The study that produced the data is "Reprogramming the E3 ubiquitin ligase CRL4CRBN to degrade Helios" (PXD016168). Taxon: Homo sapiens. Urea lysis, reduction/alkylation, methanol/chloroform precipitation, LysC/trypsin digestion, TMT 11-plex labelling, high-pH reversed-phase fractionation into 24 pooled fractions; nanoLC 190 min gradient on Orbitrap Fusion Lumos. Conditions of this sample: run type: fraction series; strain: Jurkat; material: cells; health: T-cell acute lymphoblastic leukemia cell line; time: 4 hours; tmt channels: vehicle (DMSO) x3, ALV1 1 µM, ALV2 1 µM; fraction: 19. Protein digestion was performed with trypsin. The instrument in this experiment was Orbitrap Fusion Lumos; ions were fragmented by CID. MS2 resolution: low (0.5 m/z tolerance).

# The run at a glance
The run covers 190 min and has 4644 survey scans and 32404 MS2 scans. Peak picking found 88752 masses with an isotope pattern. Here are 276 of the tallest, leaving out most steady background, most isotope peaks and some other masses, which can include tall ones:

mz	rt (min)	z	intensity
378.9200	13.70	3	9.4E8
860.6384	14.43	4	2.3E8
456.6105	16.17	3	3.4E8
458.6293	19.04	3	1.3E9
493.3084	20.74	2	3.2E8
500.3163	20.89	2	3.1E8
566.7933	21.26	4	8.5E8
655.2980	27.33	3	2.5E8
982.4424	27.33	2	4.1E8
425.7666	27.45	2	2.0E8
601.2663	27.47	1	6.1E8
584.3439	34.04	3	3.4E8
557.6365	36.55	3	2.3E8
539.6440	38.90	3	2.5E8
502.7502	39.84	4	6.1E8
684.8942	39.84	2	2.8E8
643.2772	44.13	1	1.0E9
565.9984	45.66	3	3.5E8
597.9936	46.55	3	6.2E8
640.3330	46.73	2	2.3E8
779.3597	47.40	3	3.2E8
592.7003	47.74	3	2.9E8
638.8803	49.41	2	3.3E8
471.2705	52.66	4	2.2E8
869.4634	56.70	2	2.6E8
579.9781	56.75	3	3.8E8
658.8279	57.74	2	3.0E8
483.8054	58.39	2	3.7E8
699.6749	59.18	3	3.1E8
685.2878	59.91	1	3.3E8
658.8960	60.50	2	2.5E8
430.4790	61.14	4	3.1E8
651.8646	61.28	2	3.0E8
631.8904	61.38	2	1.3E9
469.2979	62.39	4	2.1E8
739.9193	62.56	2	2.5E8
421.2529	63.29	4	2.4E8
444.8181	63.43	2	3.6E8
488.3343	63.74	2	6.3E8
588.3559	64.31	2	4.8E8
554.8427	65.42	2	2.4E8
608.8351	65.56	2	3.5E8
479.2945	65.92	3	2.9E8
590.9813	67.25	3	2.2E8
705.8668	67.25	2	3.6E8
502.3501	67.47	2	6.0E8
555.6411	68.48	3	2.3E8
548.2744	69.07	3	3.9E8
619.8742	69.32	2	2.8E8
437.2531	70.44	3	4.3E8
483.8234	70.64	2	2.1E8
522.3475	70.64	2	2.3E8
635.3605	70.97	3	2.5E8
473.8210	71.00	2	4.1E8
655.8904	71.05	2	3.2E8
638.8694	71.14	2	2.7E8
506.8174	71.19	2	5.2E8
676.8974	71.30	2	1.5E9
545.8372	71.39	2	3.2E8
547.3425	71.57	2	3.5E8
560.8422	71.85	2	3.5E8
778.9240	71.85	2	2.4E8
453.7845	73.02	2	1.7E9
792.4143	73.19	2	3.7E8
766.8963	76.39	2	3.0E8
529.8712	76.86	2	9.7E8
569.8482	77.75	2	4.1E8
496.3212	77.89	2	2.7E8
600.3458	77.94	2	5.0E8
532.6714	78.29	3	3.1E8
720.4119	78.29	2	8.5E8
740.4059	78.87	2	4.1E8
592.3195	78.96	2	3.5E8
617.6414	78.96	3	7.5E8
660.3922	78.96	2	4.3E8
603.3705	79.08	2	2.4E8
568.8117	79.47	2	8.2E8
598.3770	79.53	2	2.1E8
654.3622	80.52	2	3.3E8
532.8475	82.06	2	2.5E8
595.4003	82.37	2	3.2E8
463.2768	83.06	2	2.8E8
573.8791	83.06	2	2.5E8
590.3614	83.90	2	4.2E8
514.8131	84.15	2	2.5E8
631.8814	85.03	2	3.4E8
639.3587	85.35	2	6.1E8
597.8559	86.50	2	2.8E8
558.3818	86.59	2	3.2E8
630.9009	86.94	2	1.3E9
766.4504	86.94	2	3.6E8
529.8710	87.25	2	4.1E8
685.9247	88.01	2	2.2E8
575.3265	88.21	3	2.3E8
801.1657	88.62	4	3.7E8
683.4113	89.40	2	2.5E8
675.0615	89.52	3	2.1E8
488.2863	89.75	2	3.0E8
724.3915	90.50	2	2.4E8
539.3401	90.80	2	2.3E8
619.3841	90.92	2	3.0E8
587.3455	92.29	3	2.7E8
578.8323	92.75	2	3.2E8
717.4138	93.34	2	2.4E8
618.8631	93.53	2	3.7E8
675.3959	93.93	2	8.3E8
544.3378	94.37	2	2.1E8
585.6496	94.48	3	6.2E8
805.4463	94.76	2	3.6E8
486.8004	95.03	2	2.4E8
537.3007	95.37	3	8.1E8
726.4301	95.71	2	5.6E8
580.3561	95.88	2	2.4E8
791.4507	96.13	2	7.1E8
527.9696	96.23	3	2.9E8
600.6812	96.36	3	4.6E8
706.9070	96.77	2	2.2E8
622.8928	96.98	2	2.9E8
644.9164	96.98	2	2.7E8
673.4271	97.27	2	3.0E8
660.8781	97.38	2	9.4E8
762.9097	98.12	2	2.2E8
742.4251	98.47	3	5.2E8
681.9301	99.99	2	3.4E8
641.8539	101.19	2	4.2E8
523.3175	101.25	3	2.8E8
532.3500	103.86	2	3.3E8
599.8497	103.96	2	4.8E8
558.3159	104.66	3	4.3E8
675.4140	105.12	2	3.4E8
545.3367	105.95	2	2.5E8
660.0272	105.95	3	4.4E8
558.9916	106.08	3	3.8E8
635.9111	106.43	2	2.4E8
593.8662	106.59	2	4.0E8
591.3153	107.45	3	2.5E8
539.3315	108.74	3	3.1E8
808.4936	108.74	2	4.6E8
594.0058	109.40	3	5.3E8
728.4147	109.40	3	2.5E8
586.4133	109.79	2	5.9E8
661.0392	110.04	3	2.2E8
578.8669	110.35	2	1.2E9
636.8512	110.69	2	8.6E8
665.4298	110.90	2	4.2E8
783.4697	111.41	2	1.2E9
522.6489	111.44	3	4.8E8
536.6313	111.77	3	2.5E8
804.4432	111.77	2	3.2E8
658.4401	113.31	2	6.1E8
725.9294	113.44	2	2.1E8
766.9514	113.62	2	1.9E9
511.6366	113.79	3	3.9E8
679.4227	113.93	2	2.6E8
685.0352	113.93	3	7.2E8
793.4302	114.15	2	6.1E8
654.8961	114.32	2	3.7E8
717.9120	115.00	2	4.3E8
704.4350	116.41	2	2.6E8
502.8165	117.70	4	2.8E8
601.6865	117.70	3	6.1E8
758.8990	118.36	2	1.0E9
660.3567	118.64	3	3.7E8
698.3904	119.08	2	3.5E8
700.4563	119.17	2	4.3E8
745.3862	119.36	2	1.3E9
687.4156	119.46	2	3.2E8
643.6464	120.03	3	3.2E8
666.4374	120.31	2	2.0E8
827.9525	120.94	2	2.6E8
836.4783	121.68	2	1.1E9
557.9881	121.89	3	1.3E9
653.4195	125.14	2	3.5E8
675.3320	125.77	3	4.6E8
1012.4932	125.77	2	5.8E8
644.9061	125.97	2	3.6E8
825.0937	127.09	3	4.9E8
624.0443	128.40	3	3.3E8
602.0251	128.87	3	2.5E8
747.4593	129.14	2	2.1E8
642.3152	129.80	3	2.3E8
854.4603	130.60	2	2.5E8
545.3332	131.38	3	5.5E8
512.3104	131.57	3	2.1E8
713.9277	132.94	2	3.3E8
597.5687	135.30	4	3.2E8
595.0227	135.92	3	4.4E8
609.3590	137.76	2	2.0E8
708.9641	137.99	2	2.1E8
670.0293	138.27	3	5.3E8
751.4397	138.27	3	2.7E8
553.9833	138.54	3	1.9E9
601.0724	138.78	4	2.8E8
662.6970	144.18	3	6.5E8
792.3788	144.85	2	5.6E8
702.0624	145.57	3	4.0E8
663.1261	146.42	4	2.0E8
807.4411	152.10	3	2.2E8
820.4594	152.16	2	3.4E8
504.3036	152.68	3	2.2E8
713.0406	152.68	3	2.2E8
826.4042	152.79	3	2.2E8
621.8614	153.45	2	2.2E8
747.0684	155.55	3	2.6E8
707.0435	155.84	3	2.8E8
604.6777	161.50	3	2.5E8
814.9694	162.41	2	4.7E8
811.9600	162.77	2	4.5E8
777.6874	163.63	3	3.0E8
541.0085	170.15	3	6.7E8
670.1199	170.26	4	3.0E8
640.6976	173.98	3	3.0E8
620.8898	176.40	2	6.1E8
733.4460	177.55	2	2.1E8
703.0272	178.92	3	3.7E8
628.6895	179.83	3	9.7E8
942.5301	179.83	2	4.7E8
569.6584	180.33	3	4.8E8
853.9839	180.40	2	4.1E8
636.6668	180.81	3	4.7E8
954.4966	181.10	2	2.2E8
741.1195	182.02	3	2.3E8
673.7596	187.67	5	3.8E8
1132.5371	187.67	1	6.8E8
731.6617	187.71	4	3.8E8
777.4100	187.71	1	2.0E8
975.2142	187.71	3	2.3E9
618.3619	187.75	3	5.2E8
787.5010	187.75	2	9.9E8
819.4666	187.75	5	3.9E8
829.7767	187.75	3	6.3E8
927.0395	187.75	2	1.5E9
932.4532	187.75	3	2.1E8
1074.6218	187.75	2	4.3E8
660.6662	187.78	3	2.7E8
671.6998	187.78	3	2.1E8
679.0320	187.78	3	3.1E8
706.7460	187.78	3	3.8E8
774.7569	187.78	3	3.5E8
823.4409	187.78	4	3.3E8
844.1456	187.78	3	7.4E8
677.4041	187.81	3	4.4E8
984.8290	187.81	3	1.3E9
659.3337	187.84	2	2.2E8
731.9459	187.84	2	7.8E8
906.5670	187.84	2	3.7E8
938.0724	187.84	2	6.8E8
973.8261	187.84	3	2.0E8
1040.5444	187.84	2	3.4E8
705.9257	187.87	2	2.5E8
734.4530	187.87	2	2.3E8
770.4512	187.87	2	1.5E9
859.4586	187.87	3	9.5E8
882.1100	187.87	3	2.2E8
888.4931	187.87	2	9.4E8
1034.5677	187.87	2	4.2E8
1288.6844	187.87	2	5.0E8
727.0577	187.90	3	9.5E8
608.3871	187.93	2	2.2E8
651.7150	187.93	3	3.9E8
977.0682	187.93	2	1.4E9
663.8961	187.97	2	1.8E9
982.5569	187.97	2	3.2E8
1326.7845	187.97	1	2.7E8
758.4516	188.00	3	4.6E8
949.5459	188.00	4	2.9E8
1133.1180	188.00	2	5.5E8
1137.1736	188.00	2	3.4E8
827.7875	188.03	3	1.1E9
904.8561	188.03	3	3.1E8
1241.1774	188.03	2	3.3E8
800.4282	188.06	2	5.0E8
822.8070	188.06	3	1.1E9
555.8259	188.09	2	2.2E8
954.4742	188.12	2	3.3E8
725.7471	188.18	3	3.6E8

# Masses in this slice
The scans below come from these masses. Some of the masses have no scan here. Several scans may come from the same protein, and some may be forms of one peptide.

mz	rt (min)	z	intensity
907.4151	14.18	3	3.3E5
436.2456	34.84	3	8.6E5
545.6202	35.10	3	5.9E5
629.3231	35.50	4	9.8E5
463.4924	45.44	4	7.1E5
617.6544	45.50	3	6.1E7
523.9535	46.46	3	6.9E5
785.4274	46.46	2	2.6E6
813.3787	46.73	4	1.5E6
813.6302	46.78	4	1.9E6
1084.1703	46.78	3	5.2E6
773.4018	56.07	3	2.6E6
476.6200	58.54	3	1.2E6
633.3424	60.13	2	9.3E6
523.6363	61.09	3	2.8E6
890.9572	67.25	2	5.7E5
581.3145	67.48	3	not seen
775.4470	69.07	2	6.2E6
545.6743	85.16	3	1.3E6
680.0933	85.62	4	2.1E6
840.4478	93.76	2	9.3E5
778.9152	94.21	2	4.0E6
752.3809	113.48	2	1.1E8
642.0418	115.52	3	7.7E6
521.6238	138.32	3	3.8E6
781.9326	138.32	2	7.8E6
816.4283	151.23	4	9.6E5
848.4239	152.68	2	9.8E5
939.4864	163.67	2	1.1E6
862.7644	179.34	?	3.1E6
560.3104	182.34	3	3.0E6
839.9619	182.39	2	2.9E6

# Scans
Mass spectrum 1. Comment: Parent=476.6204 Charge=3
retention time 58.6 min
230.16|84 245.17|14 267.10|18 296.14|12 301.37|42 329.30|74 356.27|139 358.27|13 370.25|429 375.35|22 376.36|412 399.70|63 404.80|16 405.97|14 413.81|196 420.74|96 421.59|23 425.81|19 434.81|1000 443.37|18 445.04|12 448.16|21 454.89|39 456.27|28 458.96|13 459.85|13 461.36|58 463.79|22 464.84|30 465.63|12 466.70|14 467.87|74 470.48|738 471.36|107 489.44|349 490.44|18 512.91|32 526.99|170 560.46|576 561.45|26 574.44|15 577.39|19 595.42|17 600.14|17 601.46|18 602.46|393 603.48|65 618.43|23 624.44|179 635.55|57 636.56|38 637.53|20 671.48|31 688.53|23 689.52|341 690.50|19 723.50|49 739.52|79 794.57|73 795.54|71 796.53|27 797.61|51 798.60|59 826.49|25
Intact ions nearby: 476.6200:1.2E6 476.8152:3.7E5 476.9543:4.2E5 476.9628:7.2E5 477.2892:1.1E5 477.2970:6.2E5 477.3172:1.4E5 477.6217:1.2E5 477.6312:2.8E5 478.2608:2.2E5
What each peak is:
ion	m/z
y1 +K[TMT6plex]	376.36
y2 +L	489.44
y3 +A	560.46
y4 +E	689.52
y5 +H	826.49
y5²⁺	413.81
b3 +[TMT6plex]-QLM	602.46
b4 +H	739.52
b4²⁺	370.25
b5²⁺ +E	434.81
b6²⁺ +A	470.48
y4-H2O	671.48
b7²⁺ or y7-H2O²⁺	526.99
y2 M+1	490.44
y3 M+1	561.45
b3 M+1	603.48
y4 M+1	690.50
Sequences that fit:
#1 [TMT6plex]-QLMHEALK[TMT6plex] 99%
Source protein: Mediator of RNA polymerase II transcription subunit 12 (MED12, Q93074)

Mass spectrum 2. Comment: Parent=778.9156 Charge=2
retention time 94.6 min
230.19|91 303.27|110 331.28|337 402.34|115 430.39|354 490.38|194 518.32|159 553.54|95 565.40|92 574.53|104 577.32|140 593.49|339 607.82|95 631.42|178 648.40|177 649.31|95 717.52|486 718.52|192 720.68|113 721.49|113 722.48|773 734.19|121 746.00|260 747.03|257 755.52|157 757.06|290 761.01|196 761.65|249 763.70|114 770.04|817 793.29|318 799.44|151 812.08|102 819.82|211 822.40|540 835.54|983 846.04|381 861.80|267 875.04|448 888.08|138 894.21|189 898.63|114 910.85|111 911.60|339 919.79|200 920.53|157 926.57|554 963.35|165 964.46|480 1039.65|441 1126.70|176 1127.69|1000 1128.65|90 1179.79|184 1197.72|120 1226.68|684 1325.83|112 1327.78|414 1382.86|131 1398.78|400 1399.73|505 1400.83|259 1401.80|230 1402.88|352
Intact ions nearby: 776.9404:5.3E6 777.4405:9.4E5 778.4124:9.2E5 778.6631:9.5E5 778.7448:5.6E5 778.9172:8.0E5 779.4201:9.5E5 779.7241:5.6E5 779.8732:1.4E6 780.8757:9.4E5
What each peak is:
ion	m/z
y5	518.32
y6 +I	631.42
y8 +GF	835.54
y9 +E	964.46
y10 +Y	1127.69
y11 +V	1226.68
b1 +[TMT6plex]-T	331.28
b2 +V	430.39
b3 +Y	593.49
b4 +E	722.48
b6 +GF	926.57
b7 +I	1039.65
b8 +S	1126.70
b9 +A	1197.72
b10 +Q	1325.83
b11 +G	1382.86
b9-H2O	1179.79
a1	303.27
a2	402.34
a3	565.40
precursor-H2O²⁺	770.04
y10 M+1	1128.65
Sequences that fit:
#1 [TMT6plex]-TVYEGFISAQGR 99%
Source protein: E3 ubiquitin-protein ligase FANCL (FANCL, Q9NW38)

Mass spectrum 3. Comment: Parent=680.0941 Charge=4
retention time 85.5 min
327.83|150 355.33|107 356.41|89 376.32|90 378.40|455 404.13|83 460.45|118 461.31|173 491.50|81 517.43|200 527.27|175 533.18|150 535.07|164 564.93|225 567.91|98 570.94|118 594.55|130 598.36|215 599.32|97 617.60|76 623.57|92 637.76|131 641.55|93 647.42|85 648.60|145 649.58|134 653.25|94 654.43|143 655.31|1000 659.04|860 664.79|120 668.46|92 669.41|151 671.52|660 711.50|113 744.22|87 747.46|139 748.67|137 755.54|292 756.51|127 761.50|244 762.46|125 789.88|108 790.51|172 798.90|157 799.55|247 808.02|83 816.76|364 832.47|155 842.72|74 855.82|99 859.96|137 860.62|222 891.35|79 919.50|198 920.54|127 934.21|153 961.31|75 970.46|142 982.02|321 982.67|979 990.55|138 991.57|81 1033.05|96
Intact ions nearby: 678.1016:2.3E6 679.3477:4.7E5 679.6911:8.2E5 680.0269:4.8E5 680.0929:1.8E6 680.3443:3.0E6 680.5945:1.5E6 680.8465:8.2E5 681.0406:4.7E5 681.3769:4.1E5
What each peak is:
ion	m/z
y4	461.31
y5 +H	598.36
y6 +Y	761.50
y7 +A	832.47
y8 +S	919.50
y8²⁺	460.45
y9 +A	990.55
y15²⁺	816.76
y16²⁺ +S	859.96
y18²⁺ +PF	982.02
y18³⁺	655.31
b3 +[TMT6plex]-SSL	517.43
b4 +H	654.43
b4²⁺	327.83
b5 +T	755.54
b5²⁺	378.40
a2	376.32
y5 M+1	599.32
b5 M+1	756.51
y6 M+1	762.46
y8 M+1	920.54
y9 M+1	991.57
Sequences that fit:
#1 [TMT6plex]-SSLHTPFSPNSETLASAYHANTR 99%
Source protein: Transcription factor 20 (TCF20, Q9UGU0)

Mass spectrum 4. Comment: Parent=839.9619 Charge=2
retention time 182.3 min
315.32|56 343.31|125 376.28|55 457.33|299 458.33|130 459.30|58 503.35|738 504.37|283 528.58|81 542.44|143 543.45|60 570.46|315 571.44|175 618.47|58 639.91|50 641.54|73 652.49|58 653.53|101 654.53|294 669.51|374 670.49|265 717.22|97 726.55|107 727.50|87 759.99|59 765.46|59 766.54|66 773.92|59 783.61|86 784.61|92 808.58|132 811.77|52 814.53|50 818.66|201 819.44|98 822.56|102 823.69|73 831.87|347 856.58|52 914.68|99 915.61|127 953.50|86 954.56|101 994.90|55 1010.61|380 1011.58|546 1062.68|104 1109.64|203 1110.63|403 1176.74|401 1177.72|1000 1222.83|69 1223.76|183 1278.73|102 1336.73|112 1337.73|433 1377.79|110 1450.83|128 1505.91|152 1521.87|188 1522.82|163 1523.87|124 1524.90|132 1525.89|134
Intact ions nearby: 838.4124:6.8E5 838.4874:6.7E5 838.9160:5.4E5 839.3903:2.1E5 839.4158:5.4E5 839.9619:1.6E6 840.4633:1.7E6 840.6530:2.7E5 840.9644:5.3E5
What each peak is:
ion	m/z
y4	503.35
y5 +D	618.47
y8 +GMF	953.50
y9 +G	1010.61
y10 +V	1109.64
y11 +L	1222.83
y12 +N	1336.73
b1 +[TMT6plex]-L	343.31
b2 +N	457.33
b3 +L	570.46
b4 +V	669.51
b5 +G	726.55
b6 +G	783.61
b7 +M	914.68
b9 +FD	1176.74
b4-NH3	652.49
b6-NH3	766.54
a1	315.32
a3	542.44
a4	641.54
precursor-NH3²⁺	831.87
y4 M+1	504.37
Sequences that fit:
#1 [TMT6plex]-LNLVGGMFDTVQR 99%
Source protein: Mediator of RNA polymerase II transcription subunit 12 (MED12, Q93074) (or a close relative)

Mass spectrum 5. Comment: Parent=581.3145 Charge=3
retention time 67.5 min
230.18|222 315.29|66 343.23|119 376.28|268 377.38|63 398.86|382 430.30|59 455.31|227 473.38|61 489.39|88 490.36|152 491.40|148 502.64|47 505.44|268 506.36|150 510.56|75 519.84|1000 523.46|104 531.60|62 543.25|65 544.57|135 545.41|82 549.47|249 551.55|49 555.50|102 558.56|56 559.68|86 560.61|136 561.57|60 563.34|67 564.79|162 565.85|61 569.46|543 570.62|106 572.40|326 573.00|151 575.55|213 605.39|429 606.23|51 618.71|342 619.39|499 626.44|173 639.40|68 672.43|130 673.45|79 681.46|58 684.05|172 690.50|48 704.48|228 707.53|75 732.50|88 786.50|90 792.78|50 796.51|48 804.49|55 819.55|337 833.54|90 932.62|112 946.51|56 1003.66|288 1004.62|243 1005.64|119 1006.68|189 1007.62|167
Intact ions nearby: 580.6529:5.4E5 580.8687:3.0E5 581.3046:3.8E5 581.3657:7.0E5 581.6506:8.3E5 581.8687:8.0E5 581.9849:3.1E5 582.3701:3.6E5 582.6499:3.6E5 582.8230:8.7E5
What each peak is:
ion	m/z
y1 +K[TMT6plex]	376.28
y3 +ND	605.39
y4 +V	704.48
y5 +E	833.54
y6 +L	946.51
y7²⁺ +D	531.60
b3 +[TMT6plex]-WQH	681.46
b4 +D	796.51
b4²⁺	398.86
b5²⁺ +L	455.31
b6²⁺ +E	519.84
b7²⁺ +V	569.46
b8²⁺ +N	626.44
b9²⁺ +D	684.05
y2-H2O	473.38
precursor-H2O³⁺	575.55
y1 M+1	377.38
y3 M+1	606.23
Sequences that fit:
#1 [TMT6plex]-WQHDLEVNDK[TMT6plex] 99%
Source protein: 5'-AMP-activated protein kinase subunit beta-1 (PRKAB1, Q9Y478)

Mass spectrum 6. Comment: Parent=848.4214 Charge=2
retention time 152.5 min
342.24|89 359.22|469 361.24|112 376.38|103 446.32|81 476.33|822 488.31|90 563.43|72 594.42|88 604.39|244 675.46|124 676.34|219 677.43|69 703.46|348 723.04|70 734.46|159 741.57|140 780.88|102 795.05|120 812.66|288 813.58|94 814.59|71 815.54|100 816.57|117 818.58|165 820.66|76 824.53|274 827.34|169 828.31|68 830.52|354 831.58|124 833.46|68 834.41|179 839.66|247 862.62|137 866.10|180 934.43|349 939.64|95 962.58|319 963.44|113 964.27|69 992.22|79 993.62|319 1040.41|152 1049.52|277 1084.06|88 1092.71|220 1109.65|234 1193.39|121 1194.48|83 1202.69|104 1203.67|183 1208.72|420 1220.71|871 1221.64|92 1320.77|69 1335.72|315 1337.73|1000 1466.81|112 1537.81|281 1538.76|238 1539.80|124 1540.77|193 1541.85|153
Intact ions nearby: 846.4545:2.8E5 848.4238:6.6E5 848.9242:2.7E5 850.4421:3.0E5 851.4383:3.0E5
What each peak is:
ion	m/z
y3 +PSR	359.22
y4 +E	488.31
y6 +FV	734.46
y7 +Q	862.62
y8 +M	993.62
y9 +V	1092.71
y10 +Q	1220.71
y11 +D	1335.72
b1 +[TMT6plex]-M	361.24
b2 +D	476.33
b3 +Q	604.39
b4 +V	703.46
b5 +M	834.41
b6 +Q	962.58
b7 +F	1109.65
b8 +V	1208.72
b9 +E	1337.73
y3-NH3	342.24
y10-H2O	1202.69
y10-NH3	1203.67
b5-H2O	816.57
b9-NH3	1320.77
a4	675.46
precursor-H2O²⁺	839.66
b6 M+1	963.44
y10 M+1	1221.64
Sequences that fit:
#1 [TMT6plex]-MDQVMQFVEPSR 99%
Source protein: Protein transport protein Sec61 subunit gamma (SEC61G, P60059)

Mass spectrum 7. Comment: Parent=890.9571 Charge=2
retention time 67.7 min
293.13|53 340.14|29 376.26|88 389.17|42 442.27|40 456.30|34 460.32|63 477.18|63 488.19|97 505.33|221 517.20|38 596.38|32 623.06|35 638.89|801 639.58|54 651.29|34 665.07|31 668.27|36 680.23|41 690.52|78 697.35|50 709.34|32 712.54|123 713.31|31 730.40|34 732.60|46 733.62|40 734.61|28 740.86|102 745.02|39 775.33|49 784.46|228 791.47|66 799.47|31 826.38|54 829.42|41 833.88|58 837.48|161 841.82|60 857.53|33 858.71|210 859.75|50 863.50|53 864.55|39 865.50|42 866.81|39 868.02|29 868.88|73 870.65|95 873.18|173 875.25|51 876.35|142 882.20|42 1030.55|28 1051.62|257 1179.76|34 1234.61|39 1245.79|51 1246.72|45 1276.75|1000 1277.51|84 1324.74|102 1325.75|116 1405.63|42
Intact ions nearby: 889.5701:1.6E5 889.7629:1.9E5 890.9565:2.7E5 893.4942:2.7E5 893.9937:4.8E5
What each peak is:
ion	m/z
y1 +K[TMT6plex]	376.26
y4 +GQE	690.52
y5 +T	791.47
y7 +YP	1051.62
y8 +Q	1179.76
y9 +P	1276.75
y9²⁺	638.89
y11²⁺ +GF	740.86
y12²⁺ +S	784.46
b7	730.40
b13	1405.63
b4-H2O	340.14
b5-NH3	488.19
b8-NH3	876.35
a8	865.50
b5 or y2	505.33
y10²⁺ or b7-H2O	712.54
precursor-H2O²⁺	882.20
Sequences that fit:
#1 NVSGFPQYPTGQEK[TMT6plex] 99%
Source protein: Transcription factor 20 (TCF20, Q9UGU0)

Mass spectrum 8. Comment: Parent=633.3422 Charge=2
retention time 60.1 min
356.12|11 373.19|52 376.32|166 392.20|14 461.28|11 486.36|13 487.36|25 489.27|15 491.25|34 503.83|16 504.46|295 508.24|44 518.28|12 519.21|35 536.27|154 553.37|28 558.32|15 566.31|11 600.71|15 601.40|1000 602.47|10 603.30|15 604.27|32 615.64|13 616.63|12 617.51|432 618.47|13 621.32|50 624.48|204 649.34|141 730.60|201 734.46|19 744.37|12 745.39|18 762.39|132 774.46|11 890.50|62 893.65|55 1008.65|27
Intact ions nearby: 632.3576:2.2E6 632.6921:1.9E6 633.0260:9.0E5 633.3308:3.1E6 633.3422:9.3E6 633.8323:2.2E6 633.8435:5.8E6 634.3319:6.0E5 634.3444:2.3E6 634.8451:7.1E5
What each peak is:
ion	m/z
y1 +K[TMT6plex]	376.32
y2 +Q	504.46
y3 +I	617.51
y4 +I	730.60
y5 +Y	893.65
y6 +D	1008.65
y7²⁺ +P	553.37
b3 +C[Carbamidomethyl]PD	373.19
b4 +Y	536.27
b5 +I	649.34
b6 +I	762.39
b7 +Q	890.50
y2-NH3	487.36
b4-NH3	519.21
a4	508.24
a5	621.32
precursor-H2O²⁺	624.48
y3 M+1	618.47
Sequences that fit:
#1 C[Carbamidomethyl]PDYIIQK[TMT6plex] 99%
Source protein: Receptor-type tyrosine-protein phosphatase C (PTPRC, P08575)

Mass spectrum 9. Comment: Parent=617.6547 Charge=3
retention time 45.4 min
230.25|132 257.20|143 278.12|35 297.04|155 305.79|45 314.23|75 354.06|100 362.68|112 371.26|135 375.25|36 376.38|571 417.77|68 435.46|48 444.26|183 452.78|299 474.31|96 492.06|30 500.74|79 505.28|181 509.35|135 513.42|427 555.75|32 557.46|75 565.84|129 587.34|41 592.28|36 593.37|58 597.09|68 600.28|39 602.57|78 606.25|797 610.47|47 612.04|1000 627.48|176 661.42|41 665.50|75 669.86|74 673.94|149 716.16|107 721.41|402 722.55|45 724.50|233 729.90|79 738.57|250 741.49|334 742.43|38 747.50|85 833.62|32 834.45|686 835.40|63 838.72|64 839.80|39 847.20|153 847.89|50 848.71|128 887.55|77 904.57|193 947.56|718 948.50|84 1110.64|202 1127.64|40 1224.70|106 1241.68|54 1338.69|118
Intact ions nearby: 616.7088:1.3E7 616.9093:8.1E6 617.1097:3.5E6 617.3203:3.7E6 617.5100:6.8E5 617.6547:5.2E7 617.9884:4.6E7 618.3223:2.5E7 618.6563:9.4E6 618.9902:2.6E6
What each peak is:
ion	m/z
y1 +K[TMT6plex]	376.38
y2 +H	513.42
y2²⁺	257.20
y3 +N	627.48
y3²⁺	314.23
y4 +N	741.49
y4²⁺	371.26
y5 +Y	904.57
y5²⁺	452.78
y6²⁺ +L	509.35
y7²⁺ +I	565.84
y9²⁺ +SE	673.94
b2 +[TMT6plex]-C[Carbamidomethyl]D	505.28
b3 +S	592.28
b4 +E	721.41
b5 +I	834.45
b5²⁺	417.77
b6 +L	947.56
b6²⁺	474.31
b7 +Y	1110.64
b7²⁺	555.75
b8 +N	1224.70
b9 +N	1338.69
b9²⁺	669.86
b10²⁺ +H	738.57
y3-NH3	610.47
y4-NH3	724.50
y5-NH3	887.55
precursor-H2O³⁺	612.04
y4 M+1	742.43
b5 M+1	835.40
b6 M+1	948.50
Sequences that fit:
#1 [TMT6plex]-C[Carbamidomethyl]DSEILYNNHK[TMT6plex] 99%
Source protein: Receptor-type tyrosine-protein phosphatase C (PTPRC, P08575)

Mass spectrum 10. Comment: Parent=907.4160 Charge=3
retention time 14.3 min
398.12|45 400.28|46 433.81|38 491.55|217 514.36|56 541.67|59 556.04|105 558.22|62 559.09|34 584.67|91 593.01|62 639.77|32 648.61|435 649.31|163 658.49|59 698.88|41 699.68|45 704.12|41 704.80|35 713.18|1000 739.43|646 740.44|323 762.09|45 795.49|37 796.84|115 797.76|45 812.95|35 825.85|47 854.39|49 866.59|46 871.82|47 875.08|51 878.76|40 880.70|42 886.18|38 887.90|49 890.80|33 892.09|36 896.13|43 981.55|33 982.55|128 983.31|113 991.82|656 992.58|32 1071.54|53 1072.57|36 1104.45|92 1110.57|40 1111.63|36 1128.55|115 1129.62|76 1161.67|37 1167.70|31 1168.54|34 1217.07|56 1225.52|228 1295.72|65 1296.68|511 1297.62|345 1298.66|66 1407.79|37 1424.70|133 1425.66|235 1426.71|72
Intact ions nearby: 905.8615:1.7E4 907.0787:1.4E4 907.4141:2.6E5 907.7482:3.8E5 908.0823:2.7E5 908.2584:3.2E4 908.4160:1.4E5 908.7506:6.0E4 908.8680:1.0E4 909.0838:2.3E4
What each peak is:
ion	m/z
y7	739.43
y8 +D	854.39
y10 +C[Carbamidomethyl]G	1071.54
y11 +G	1128.55
y13 +PA	1296.68
y14 +E	1425.66
b6	658.49
b7 +H	795.49
b8 +A	866.59
b8²⁺	433.81
b9 +D	981.55
b9²⁺	491.55
b10²⁺ +E	556.04
b11 +G	1167.70
b11²⁺	584.67
b12 +Q	1295.72
b13 +E	1424.70
b19²⁺	991.82
b24²⁺	1225.52
b19-H2O²⁺	982.55
b12²⁺ or y13²⁺	648.61
b13²⁺ or y14²⁺	713.18
b15²⁺ or y16-H2O²⁺	796.84
y22²⁺ or b21²⁺	1104.45
y7 M+1	740.44
y10 M+1	1072.57
y11 M+1	1129.62
y13 M+1	1297.62
y14 M+1	1426.71
Sequences that fit:
#1 [TMT6plex]-AVGGGSHADEGQEPAGC[Carbamidomethyl]GDPQGGQPR 99%
Source protein: Protein KRBA1 (KRBA1, A5PL33)

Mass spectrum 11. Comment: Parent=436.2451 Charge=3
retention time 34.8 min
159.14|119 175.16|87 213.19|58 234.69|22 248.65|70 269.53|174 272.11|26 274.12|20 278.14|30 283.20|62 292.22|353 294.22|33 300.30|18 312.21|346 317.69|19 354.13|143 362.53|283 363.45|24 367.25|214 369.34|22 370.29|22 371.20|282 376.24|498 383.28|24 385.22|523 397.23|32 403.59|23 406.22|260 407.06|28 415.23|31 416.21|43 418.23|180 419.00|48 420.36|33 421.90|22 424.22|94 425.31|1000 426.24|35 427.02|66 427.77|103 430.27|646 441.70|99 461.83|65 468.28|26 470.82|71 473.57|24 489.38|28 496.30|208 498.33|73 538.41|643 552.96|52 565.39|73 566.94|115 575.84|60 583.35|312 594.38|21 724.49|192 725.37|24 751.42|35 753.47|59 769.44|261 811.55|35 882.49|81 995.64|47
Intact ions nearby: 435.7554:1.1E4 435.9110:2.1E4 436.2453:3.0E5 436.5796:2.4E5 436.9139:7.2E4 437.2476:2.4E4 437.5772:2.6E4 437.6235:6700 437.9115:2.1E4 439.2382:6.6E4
What each peak is:
ion	m/z
y1 +R	175.16
y2 +H	312.21
y3 +L	425.31
y3²⁺	213.19
y4 +L	538.41
y4²⁺	269.53
y5 +W	724.49
y5²⁺	362.53
y6 +S	811.55
y6²⁺	406.22
y7²⁺ +E	470.82
b1 +[TMT6plex]-H	367.25
b2 +E	496.30
b2²⁺	248.65
b3 +S	583.35
b3²⁺	292.22
b4 +W	769.44
b4²⁺	385.22
b5 +L	882.49
b5²⁺	441.70
b6 +L	995.64
b6²⁺	498.33
b7²⁺ +H	566.94
y2-H2O	294.22
b3-H2O	565.39
b4-H2O	751.42
b4-H2O²⁺	376.24
a2	468.28
precursor-H2O³⁺	430.27
imm(W)	159.14
y3 M+1	426.24
y5 M+1	725.37
Sequences that fit:
#1 [TMT6plex]-HESWLLHR 99%
Source protein: Deoxycytidine kinase (DCK, P27707)

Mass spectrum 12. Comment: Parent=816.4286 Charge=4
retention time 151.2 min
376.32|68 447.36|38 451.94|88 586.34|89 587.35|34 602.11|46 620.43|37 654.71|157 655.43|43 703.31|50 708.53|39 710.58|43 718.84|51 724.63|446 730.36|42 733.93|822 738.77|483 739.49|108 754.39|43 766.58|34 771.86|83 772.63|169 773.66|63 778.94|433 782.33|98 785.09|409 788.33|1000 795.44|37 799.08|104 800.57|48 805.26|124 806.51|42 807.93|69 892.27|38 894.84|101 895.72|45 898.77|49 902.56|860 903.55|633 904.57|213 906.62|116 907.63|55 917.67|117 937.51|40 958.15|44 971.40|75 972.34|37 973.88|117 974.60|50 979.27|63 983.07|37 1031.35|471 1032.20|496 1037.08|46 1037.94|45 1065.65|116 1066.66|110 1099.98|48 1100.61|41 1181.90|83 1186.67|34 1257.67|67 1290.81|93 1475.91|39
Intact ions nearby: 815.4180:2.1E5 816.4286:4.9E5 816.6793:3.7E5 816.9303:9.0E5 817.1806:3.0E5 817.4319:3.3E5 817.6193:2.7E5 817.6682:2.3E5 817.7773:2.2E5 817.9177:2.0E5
What each peak is:
ion	m/z
y5	708.53
y6 +P	805.26
y7 +P	902.56
y7²⁺	451.94
y8 +Y	1065.65
y9²⁺ +H	602.11
y14²⁺	894.84
b10²⁺	654.71
b12 +PA	1475.91
b12²⁺	738.77
b16²⁺	973.88
b17²⁺ +D	1031.35
b18²⁺ +H	1099.98
b6-NH3	906.62
b10-NH3	1290.81
y7 M+1	903.55
b6-NH3 M+1	907.63
Sequences that fit:
#1 [TMT6plex]-FVRPPPSAPEPAPPYLDHYPPYLQER 90%
Source protein: Roquin-1 (RC3H1, Q5TC82)

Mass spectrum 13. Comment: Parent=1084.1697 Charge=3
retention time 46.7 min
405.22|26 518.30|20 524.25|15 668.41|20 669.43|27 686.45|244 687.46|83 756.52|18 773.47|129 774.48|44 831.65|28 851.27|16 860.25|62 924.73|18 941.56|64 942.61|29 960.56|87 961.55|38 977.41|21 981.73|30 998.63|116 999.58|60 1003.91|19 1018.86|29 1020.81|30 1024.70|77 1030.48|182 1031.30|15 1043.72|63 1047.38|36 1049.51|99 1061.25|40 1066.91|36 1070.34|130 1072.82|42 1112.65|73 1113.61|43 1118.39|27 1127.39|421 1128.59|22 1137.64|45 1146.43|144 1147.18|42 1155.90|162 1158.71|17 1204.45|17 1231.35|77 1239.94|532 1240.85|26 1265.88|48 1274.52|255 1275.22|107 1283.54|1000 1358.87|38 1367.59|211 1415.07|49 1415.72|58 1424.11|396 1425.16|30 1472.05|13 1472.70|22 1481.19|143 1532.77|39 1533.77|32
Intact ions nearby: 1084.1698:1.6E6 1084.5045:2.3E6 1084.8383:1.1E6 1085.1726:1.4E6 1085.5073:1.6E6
What each peak is:
ion	m/z
y4	405.22
y5 +L	518.30
y7 +PA	686.45
y8 +S	773.47
y10 +PA	941.56
y11 +G	998.63
y12 +N	1112.65
y18²⁺	860.25
y24²⁺	1146.43
b7	960.56
b9 +PT	1158.71
b13	1532.77
b18²⁺	1020.81
b19²⁺ +V	1070.34
b20²⁺ +N	1127.39
b21²⁺ +G	1155.90
b23²⁺ +PA	1239.94
b24²⁺ +S	1283.54
b26²⁺ +PA	1367.59
b27²⁺ +L	1424.11
b19-H2O²⁺	1061.25
y8 M+1	774.48
b7 M+1	961.55
y11 M+1	999.58
y12 M+1	1113.61
b13 M+1	1533.77
Sequences that fit:
#1 [TMT6plex]-EQAEGSEPTSGTEGPEHSVNGPASPALNQGS 99%
Source protein: Receptor-type tyrosine-protein phosphatase C (PTPRC, P08575)

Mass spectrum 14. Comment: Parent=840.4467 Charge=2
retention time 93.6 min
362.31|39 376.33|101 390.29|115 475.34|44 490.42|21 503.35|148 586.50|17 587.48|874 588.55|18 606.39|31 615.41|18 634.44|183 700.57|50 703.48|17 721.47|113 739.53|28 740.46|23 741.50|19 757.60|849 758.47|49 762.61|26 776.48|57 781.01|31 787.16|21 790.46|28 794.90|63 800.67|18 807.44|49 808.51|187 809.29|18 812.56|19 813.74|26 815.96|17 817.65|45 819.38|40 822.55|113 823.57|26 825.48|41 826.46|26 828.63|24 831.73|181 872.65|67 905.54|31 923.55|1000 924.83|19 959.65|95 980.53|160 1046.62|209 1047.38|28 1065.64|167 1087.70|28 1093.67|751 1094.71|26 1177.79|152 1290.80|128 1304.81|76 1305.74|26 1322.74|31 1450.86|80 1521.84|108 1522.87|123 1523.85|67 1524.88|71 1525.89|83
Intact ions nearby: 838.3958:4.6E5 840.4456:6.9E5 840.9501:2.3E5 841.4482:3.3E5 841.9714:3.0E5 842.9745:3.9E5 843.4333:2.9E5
What each peak is:
ion	m/z
y1 +K[TMT6plex]	376.33
y2 +N	490.42
y3 +P	587.48
y4 +L	700.57
y5 +G	757.60
y6 +D	872.65
y7 +S	959.65
y8 +S	1046.62
y9 +M	1177.79
y10 +L	1290.80
b1 +[TMT6plex]-C[Carbamidomethyl]	390.29
b2 +L	503.35
b3 +M	634.44
b4 +S	721.47
b5 +S	808.51
b6 +D	923.55
b7 +G	980.53
b8 +L	1093.67
b10 +PN	1304.81
y5-H2O	739.53
b4-H2O	703.48
b5-H2O	790.46
b6-H2O	905.54
a1	362.31
a2	475.34
a3	606.39
a8	1065.64
precursor-H2O²⁺	831.73
y3 M+1	588.55
y5 M+1	758.47
b8 M+1	1094.71
b10 M+1	1305.74
Sequences that fit:
#1 [TMT6plex]-C[Carbamidomethyl]LMSSDGLPNK[TMT6plex] 99%
Source protein: Transcription factor 20 (TCF20, Q9UGU0)

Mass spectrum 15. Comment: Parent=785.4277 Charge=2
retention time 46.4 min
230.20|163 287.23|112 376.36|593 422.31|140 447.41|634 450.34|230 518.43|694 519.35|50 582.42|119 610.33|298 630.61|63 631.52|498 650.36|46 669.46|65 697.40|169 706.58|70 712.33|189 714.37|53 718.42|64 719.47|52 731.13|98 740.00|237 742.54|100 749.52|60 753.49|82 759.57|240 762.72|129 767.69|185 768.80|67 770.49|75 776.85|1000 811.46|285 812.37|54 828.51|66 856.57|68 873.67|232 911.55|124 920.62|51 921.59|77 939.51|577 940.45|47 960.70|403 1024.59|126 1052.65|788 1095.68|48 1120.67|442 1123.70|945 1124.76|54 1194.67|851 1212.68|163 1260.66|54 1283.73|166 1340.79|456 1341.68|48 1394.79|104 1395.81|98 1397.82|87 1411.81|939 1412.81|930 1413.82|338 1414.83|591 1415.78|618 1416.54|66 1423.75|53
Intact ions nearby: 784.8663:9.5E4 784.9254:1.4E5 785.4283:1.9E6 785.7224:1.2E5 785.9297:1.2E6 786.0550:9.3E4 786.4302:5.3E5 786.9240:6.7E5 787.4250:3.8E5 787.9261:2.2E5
What each peak is:
ion	m/z
y1 +K[TMT6plex]	376.36
y2 +A	447.41
y3 +A	518.43
y4 +L	631.52
y5 +Q	759.57
y6 +N	873.67
y7 +S	960.70
y8 +C[Carbamidomethyl]	1120.67
y9 +Y	1283.73
b1 +[TMT6plex]-G	287.23
b2 +Y	450.34
b3 +C[Carbamidomethyl]	610.33
b4 +S	697.40
b5 +N	811.46
b6 +Q	939.51
b7 +L	1052.65
b8 +A	1123.70
b9 +A	1194.67
y5-NH3	742.54
y6-NH3	856.57
b6-H2O	921.59
a2	422.31
a3	582.42
a4	669.46
a6	911.55
a7	1024.59
a8	1095.68
precursor-H2O²⁺	776.85
y3 M+1	519.35
b5 M+1	812.37
b6 M+1	940.45
b8 M+1	1124.76
Sequences that fit:
#1 [TMT6plex]-GYC[Carbamidomethyl]SNQLAAK[TMT6plex] 99%
Source protein: Neuroepithelial cell-transforming gene 1 protein (NET1, Q7Z628)

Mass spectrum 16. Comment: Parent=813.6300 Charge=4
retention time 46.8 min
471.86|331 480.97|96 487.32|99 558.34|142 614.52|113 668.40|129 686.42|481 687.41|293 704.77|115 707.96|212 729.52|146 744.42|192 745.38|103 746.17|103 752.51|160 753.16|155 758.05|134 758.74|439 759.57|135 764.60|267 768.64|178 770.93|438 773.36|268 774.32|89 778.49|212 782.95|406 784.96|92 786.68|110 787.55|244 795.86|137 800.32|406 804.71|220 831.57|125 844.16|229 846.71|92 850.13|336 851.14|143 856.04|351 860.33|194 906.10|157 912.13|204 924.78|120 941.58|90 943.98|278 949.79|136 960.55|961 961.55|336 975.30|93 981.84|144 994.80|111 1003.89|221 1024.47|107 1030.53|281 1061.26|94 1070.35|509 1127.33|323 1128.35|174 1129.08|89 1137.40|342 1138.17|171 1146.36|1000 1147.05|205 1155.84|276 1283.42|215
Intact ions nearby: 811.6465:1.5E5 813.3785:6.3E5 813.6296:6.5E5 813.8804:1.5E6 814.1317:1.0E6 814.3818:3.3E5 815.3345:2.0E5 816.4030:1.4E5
What each peak is:
ion	m/z
y7	686.42
y8 +S	773.36
y10 +PA	941.58
y16²⁺	782.95
y18²⁺ +GP	860.33
y19²⁺ +E	924.78
y20²⁺ +T	975.30
y21²⁺ +G	1003.89
y24²⁺ +PTS	1146.36
b2 +[TMT6plex]-EQ	487.32
b3 +A	558.34
b5 +EG	744.42
b7 +SE	960.55
b15²⁺	844.16
b19²⁺	1070.35
b20²⁺ +N	1127.33
b21²⁺ +G	1155.84
b24²⁺ +PAS	1283.42
y7-H2O	668.40
y17²⁺ or b6	831.57
b5 M+1	745.38
y8 M+1	774.32
b7 M+1	961.55
Sequences that fit:
#1 [TMT6plex]-EQAEGSEPTSGTEGPEHSVNGPASPALNQGS with an M+1 precursor 90%
#2 [TMT6plex]-EQAEGSEPTSGTEGPEHSVN[Deamidated]GPASPALNQGS 10%
The extra dalton could be deamidation or an isotope peak.
Source protein: Receptor-type tyrosine-protein phosphatase C (PTPRC, P08575)

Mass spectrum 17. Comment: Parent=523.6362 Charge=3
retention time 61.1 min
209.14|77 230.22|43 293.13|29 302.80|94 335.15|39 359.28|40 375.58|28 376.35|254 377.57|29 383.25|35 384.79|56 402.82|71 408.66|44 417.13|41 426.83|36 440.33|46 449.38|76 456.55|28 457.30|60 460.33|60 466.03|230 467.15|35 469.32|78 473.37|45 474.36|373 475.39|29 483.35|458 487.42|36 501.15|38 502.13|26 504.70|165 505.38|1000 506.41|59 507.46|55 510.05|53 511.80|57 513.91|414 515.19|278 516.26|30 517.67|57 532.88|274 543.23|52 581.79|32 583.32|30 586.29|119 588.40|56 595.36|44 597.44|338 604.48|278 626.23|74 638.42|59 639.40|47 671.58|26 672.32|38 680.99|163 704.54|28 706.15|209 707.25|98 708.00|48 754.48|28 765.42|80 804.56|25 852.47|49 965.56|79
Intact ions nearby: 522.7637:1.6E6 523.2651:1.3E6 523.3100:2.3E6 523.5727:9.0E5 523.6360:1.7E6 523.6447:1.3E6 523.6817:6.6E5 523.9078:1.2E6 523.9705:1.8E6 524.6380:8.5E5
What each peak is:
ion	m/z
y1 +K[TMT6plex]	376.35
y2 +E	505.38
y3 +V	604.48
y3²⁺	302.80
y5 +SL	804.56
y5²⁺	402.82
b2 +DK[TMT6plex]	473.37
b4 +YE	765.42
b4²⁺	383.25
b5 +S	852.47
b5²⁺	426.83
b6 +L	965.56
b6²⁺	483.35
b7²⁺ +V	532.88
b8²⁺ +E	597.44
b6-H2O²⁺	474.36
y2 M+1	506.41
Sequences that fit:
#1 DK[TMT6plex]YESLVEK[TMT6plex] 99%
Source protein: Deoxycytidine kinase (DCK, P27707)

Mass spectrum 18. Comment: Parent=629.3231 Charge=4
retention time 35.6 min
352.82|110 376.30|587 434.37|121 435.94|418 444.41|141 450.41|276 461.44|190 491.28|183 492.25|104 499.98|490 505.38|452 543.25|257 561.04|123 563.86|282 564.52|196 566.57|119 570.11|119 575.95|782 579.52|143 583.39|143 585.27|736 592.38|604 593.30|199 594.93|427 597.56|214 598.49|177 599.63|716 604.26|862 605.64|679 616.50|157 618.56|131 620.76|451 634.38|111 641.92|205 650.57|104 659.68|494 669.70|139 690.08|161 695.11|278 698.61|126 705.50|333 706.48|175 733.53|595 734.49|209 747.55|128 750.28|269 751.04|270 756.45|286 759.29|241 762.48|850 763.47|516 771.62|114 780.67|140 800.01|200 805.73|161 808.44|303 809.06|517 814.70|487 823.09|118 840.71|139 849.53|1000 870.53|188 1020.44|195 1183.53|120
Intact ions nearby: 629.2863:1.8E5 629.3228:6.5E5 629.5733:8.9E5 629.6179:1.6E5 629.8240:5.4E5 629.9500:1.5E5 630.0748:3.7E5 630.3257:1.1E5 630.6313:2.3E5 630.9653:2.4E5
What each peak is:
ion	m/z
y4	491.28
y5 +T	592.38
y6 +L	705.50
y7 +G	762.48
y8²⁺ +H	450.41
y12²⁺	659.68
y13²⁺ +A	695.11
y14²⁺ +Q	759.29
y15²⁺ +Q	823.09
y16³⁺ +H	594.93
b4	634.38
b5 +V	733.53
b6 +H	870.53
b6²⁺	435.94
b7²⁺ +Q	499.98
b8²⁺ +Q	563.86
b9²⁺ +A	599.63
b11²⁺ +PT	698.61
b13²⁺ +YG	808.44
b14³⁺ +H	585.27
b15³⁺ +G	604.26
b16³⁺ +L	641.92
b4-H2O	616.50
y5 M+1	593.30
y6 M+1	706.48
b5 M+1	734.49
y7 M+1	763.47
Sequences that fit:
#1 [TMT6plex]-PSGYVHQQAPTYGHGLTSTQR 99%
Source protein: Mediator of RNA polymerase II transcription subunit 12 (MED12, Q93074)

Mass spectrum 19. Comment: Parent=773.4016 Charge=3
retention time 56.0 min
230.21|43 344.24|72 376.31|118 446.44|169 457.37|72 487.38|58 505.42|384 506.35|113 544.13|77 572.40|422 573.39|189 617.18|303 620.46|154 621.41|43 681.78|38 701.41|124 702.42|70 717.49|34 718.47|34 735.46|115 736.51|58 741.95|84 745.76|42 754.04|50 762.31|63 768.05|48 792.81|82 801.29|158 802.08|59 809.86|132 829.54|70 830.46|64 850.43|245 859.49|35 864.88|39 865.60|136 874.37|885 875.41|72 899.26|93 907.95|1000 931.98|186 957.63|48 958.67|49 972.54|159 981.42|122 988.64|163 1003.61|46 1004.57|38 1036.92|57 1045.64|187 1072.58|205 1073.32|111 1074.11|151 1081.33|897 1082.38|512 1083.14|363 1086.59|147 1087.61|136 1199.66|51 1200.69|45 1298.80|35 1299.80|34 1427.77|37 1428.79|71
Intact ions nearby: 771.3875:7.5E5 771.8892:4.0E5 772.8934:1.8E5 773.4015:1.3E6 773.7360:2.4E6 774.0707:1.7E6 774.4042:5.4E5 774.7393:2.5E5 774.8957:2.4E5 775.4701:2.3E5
What each peak is:
ion	m/z
y1 +K[TMT6plex]	376.31
y2 +E	505.42
y3 +D	620.46
y4 +D	735.46
y5²⁺ +R	446.44
y8²⁺ +LVE	617.18
y11²⁺ +QQE	809.86
y12²⁺ +E	874.37
b1 +[TMT6plex]-N	344.24
b2 +L	457.37
b3 +D	572.40
b4 +E	701.41
b5 +Q	829.54
b6 +Q	957.63
b7 +E	1086.59
b8 +L	1199.66
b9 +V	1298.80
b10 +E	1427.77
b11²⁺ +R	792.81
y2-H2O	487.38
y4-H2O	717.49
y4-NH3	718.47
y6-NH3	1003.61
y2 M+1	506.35
b3 M+1	573.39
y3 M+1	621.41
b4 M+1	702.42
b8 M+1	1200.69
b9 M+1	1299.80
Sequences that fit:
#1 [TMT6plex]-NLDEQQELVERDDEK[TMT6plex] 99%
Source protein: Receptor-type tyrosine-protein phosphatase C (PTPRC, P08575)

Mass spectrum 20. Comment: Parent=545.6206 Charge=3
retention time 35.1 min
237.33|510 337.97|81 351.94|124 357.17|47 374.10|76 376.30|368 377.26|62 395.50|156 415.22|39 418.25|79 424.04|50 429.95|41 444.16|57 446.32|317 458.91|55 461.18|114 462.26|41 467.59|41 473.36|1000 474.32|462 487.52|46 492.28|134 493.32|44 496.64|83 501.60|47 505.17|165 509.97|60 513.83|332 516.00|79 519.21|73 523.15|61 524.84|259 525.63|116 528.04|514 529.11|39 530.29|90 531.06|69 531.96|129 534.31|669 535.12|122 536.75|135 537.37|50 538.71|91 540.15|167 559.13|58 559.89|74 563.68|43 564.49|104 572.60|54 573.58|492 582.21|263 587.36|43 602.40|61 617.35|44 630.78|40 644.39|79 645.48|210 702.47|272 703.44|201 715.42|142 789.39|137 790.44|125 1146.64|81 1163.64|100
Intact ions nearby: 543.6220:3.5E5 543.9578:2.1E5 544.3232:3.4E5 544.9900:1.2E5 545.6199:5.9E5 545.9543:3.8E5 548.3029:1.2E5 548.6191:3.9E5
What each peak is:
ion	m/z
y1 +K[TMT6plex]	376.30
y2 +P	473.36
y2²⁺	237.33
y3 +N	587.36
y4 +G	644.39
y6²⁺ +SD	424.04
b2 +[TMT6plex]-DM[Oxidation]	492.28
b4 +PL	702.47
b4²⁺	351.94
b5 +S	789.39
b5²⁺	395.50
b7²⁺ +SD	496.64
b8²⁺ +G	524.84
b9²⁺ +N	582.21
y1 M+1	377.26
b2 M+1	493.32
Sequences that fit:
#1 [TMT6plex]-DM[Oxidation]PLSSDGNPK[TMT6plex] 99%
Source protein: Transcription factor 20 (TCF20, Q9UGU0)

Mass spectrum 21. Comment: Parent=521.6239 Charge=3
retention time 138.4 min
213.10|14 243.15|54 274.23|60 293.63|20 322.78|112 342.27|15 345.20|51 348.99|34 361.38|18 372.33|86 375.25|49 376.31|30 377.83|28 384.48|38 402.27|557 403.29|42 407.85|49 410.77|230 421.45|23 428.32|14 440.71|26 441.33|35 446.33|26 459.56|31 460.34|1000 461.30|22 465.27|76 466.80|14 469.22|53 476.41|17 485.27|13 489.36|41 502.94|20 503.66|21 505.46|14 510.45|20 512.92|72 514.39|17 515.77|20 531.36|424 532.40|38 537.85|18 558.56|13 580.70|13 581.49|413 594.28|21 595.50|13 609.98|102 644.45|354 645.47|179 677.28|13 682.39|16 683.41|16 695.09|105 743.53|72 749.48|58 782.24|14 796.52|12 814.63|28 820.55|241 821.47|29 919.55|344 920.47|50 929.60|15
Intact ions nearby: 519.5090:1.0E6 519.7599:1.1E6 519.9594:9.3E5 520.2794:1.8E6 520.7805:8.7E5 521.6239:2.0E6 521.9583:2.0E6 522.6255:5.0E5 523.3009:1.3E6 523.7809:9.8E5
What each peak is:
ion	m/z
y2 +VR	274.23
y3 +A	345.20
y4 +G	402.27
y5 +E	531.36
y6 +I	644.45
y6²⁺	322.78
y7 +V	743.53
y7²⁺	372.33
y8 +A	814.63
y8²⁺	407.85
b4	749.48
b5 +A	820.55
b5²⁺	410.77
b6 +V	919.55
b6²⁺	460.34
b8²⁺ +IE	581.49
b9²⁺ +G	609.98
b11²⁺ +AV	695.09
y4 M+1	403.29
y5 M+1	532.40
b5 M+1	821.47
b6 M+1	920.47
Sequences that fit:
#1 [TMT6plex]-C[Carbamidomethyl]VPYAVIEGAVR 99%
Source protein: Mitochondrial ubiquitin ligase activator of NFKB 1 (MUL1, Q969V5)

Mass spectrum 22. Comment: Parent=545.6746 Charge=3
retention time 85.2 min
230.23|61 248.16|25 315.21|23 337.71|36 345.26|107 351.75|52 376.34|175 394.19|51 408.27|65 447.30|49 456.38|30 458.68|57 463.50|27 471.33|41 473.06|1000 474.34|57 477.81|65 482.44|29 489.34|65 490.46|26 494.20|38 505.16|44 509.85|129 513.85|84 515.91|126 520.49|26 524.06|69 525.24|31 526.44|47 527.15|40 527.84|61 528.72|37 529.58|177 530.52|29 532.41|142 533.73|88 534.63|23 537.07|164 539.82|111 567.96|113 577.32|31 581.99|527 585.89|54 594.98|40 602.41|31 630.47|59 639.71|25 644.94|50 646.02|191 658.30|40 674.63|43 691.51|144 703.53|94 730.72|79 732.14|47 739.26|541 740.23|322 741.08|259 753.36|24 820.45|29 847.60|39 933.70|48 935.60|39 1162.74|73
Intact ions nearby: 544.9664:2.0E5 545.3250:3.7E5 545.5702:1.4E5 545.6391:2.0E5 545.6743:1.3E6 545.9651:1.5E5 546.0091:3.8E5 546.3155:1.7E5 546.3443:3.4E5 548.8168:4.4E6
What each peak is:
ion	m/z
y1 +K[TMT6plex]	376.34
y4 +FAP	691.51
y5 +E	820.45
y6 +L	933.70
y7²⁺ +K[TMT6plex]	646.02
b1 +[TMT6plex]-D	345.26
b2²⁺ +K[TMT6plex]	351.75
b4²⁺ +LE	473.06
b6 +FA	1162.74
b6²⁺	581.99
b7²⁺ +P	630.47
y2-NH3	456.38
y3-H2O	526.44
precursor-H2O³⁺	539.82
Sequences that fit:
#1 [TMT6plex]-DK[TMT6plex]LEFAPK[TMT6plex] 99%
Source protein: Small integral membrane protein 12 (SMIM12, Q96EX1)

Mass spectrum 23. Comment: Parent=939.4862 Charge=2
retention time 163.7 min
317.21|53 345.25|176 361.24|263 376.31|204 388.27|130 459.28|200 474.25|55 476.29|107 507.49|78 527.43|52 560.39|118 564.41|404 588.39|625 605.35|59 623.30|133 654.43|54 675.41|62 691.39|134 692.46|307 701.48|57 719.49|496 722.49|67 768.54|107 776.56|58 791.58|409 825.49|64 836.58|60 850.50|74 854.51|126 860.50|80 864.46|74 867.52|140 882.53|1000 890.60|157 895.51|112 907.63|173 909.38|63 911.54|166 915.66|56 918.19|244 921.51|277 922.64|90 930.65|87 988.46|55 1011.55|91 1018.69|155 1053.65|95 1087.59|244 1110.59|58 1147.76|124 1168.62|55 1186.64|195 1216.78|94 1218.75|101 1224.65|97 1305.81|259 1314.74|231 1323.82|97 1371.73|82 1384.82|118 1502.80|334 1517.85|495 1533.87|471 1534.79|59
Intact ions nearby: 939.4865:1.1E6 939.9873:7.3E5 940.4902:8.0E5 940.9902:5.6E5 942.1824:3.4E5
What each peak is:
ion	m/z
y1 +K[TMT6plex]	376.31
y2 +M	507.49
y3 +G	564.41
y4 +Q	692.46
y5 +V	791.58
y6 +V	890.60
y7 +Q	1018.69
y8 +E	1147.76
y9 +A	1218.75
y10 +S	1305.81
b3 +YFY	474.25
b7	860.50
b8 +Q	988.46
b9 +V	1087.59
b10 +V	1186.64
b11 +Q	1314.74
b12 +G	1371.73
b13 +M	1502.80
y4-NH3	675.41
b10-H2O	1168.62
precursor-H2O²⁺	930.65
Sequences that fit:
#1 YFYVSAEQVVQGMK[TMT6plex] 99%
Source protein: Thioredoxin domain-containing protein 12 (TXNDC12, O95881)

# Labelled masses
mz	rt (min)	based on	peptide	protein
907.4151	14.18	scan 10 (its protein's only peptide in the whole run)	[TMT6plex]-AVGGGSHADEGQEPAGC[Carbamidomethyl]GDPQGGQPR	KRBA1 (rests on one peptide)
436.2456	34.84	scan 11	[TMT6plex]-HESWLLHR	DCK
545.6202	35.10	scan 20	[TMT6plex]-DM[Oxidation]PLSSDGNPK[TMT6plex]	TCF20
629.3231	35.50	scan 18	[TMT6plex]-PSGYVHQQAPTYGHGLTSTQR	MED12
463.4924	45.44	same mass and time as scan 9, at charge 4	[TMT6plex]-C[Carbamidomethyl]DSEILYNNHK[TMT6plex]	PTPRC
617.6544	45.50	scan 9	[TMT6plex]-C[Carbamidomethyl]DSEILYNNHK[TMT6plex]	PTPRC
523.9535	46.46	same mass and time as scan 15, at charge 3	[TMT6plex]-GYC[Carbamidomethyl]SNQLAAK[TMT6plex]	NET1
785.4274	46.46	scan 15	[TMT6plex]-GYC[Carbamidomethyl]SNQLAAK[TMT6plex]	NET1
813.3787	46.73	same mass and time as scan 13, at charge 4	[TMT6plex]-EQAEGSEPTSGTEGPEHSVNGPASPALNQGS	PTPRC
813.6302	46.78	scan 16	[TMT6plex]-EQAEGSEPTSGTEGPEHSVNGPASPALNQGS with an M+1 precursor	PTPRC
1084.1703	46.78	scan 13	[TMT6plex]-EQAEGSEPTSGTEGPEHSVNGPASPALNQGS	PTPRC
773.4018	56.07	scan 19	[TMT6plex]-NLDEQQELVERDDEK[TMT6plex]	PTPRC
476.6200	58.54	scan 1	[TMT6plex]-QLMHEALK[TMT6plex]	MED12
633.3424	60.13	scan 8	C[Carbamidomethyl]PDYIIQK[TMT6plex]	PTPRC
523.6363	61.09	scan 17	DK[TMT6plex]YESLVEK[TMT6plex]	DCK
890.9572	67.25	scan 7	NVSGFPQYPTGQEK[TMT6plex]	TCF20
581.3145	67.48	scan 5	[TMT6plex]-WQHDLEVNDK[TMT6plex]	PRKAB1
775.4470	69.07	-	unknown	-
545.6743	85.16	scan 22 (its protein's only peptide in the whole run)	[TMT6plex]-DK[TMT6plex]LEFAPK[TMT6plex]	SMIM12 (rests on one peptide)
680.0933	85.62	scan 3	[TMT6plex]-SSLHTPFSPNSETLASAYHANTR	TCF20
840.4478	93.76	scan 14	[TMT6plex]-C[Carbamidomethyl]LMSSDGLPNK[TMT6plex]	TCF20
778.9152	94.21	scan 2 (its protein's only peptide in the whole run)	[TMT6plex]-TVYEGFISAQGR	FANCL (rests on one peptide)
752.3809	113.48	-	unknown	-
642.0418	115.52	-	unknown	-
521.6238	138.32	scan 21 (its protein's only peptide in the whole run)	[TMT6plex]-C[Carbamidomethyl]VPYAVIEGAVR	MUL1 (rests on one peptide)
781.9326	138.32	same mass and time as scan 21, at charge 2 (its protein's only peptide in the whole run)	[TMT6plex]-C[Carbamidomethyl]VPYAVIEGAVR	MUL1 (rests on one peptide)
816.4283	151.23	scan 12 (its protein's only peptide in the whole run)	[TMT6plex]-FVRPPPSAPEPAPPYLDHYPPYLQER	RC3H1 (rests on one peptide)
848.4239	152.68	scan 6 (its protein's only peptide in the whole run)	[TMT6plex]-MDQVMQFVEPSR	SEC61G (rests on one peptide)
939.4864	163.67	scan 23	YFYVSAEQVVQGMK[TMT6plex]	TXNDC12
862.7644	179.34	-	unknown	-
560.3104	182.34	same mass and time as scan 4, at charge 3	[TMT6plex]-LNLVGGMFDTVQR	MED12 (or a close relative)
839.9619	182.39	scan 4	[TMT6plex]-LNLVGGMFDTVQR	MED12 (or a close relative)

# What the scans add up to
- Scans 1, 4 and 18: 3 peptides of Mediator of RNA polymerase II transcription subunit 12 (MED12, Q93074). These scans cover residues 1527-1534, 1537-1549 and 1995-2015 of its 2177 residues. 1 of the peptides could also come from a close relative.
- Scans 3, 7, 14 and 20: 4 peptides of Transcription factor 20 (TCF20, Q9UGU0). These scans cover residues 588-598, 720-733, 1046-1068 and 1163-1173 of its 1960 residues.
- Scans 8, 9, 13, 16 and 19: 4 peptides of Receptor-type tyrosine-protein phosphatase C (PTPRC, P08575). These scans cover residues 367-377, 611-625, 789-796 and 1276-1306 of its 1306 residues.
- Scans 11 and 17: 2 peptides of Deoxycytidine kinase (DCK, P27707). These scans cover residues 212-219 and 244-252 of its 260 residues.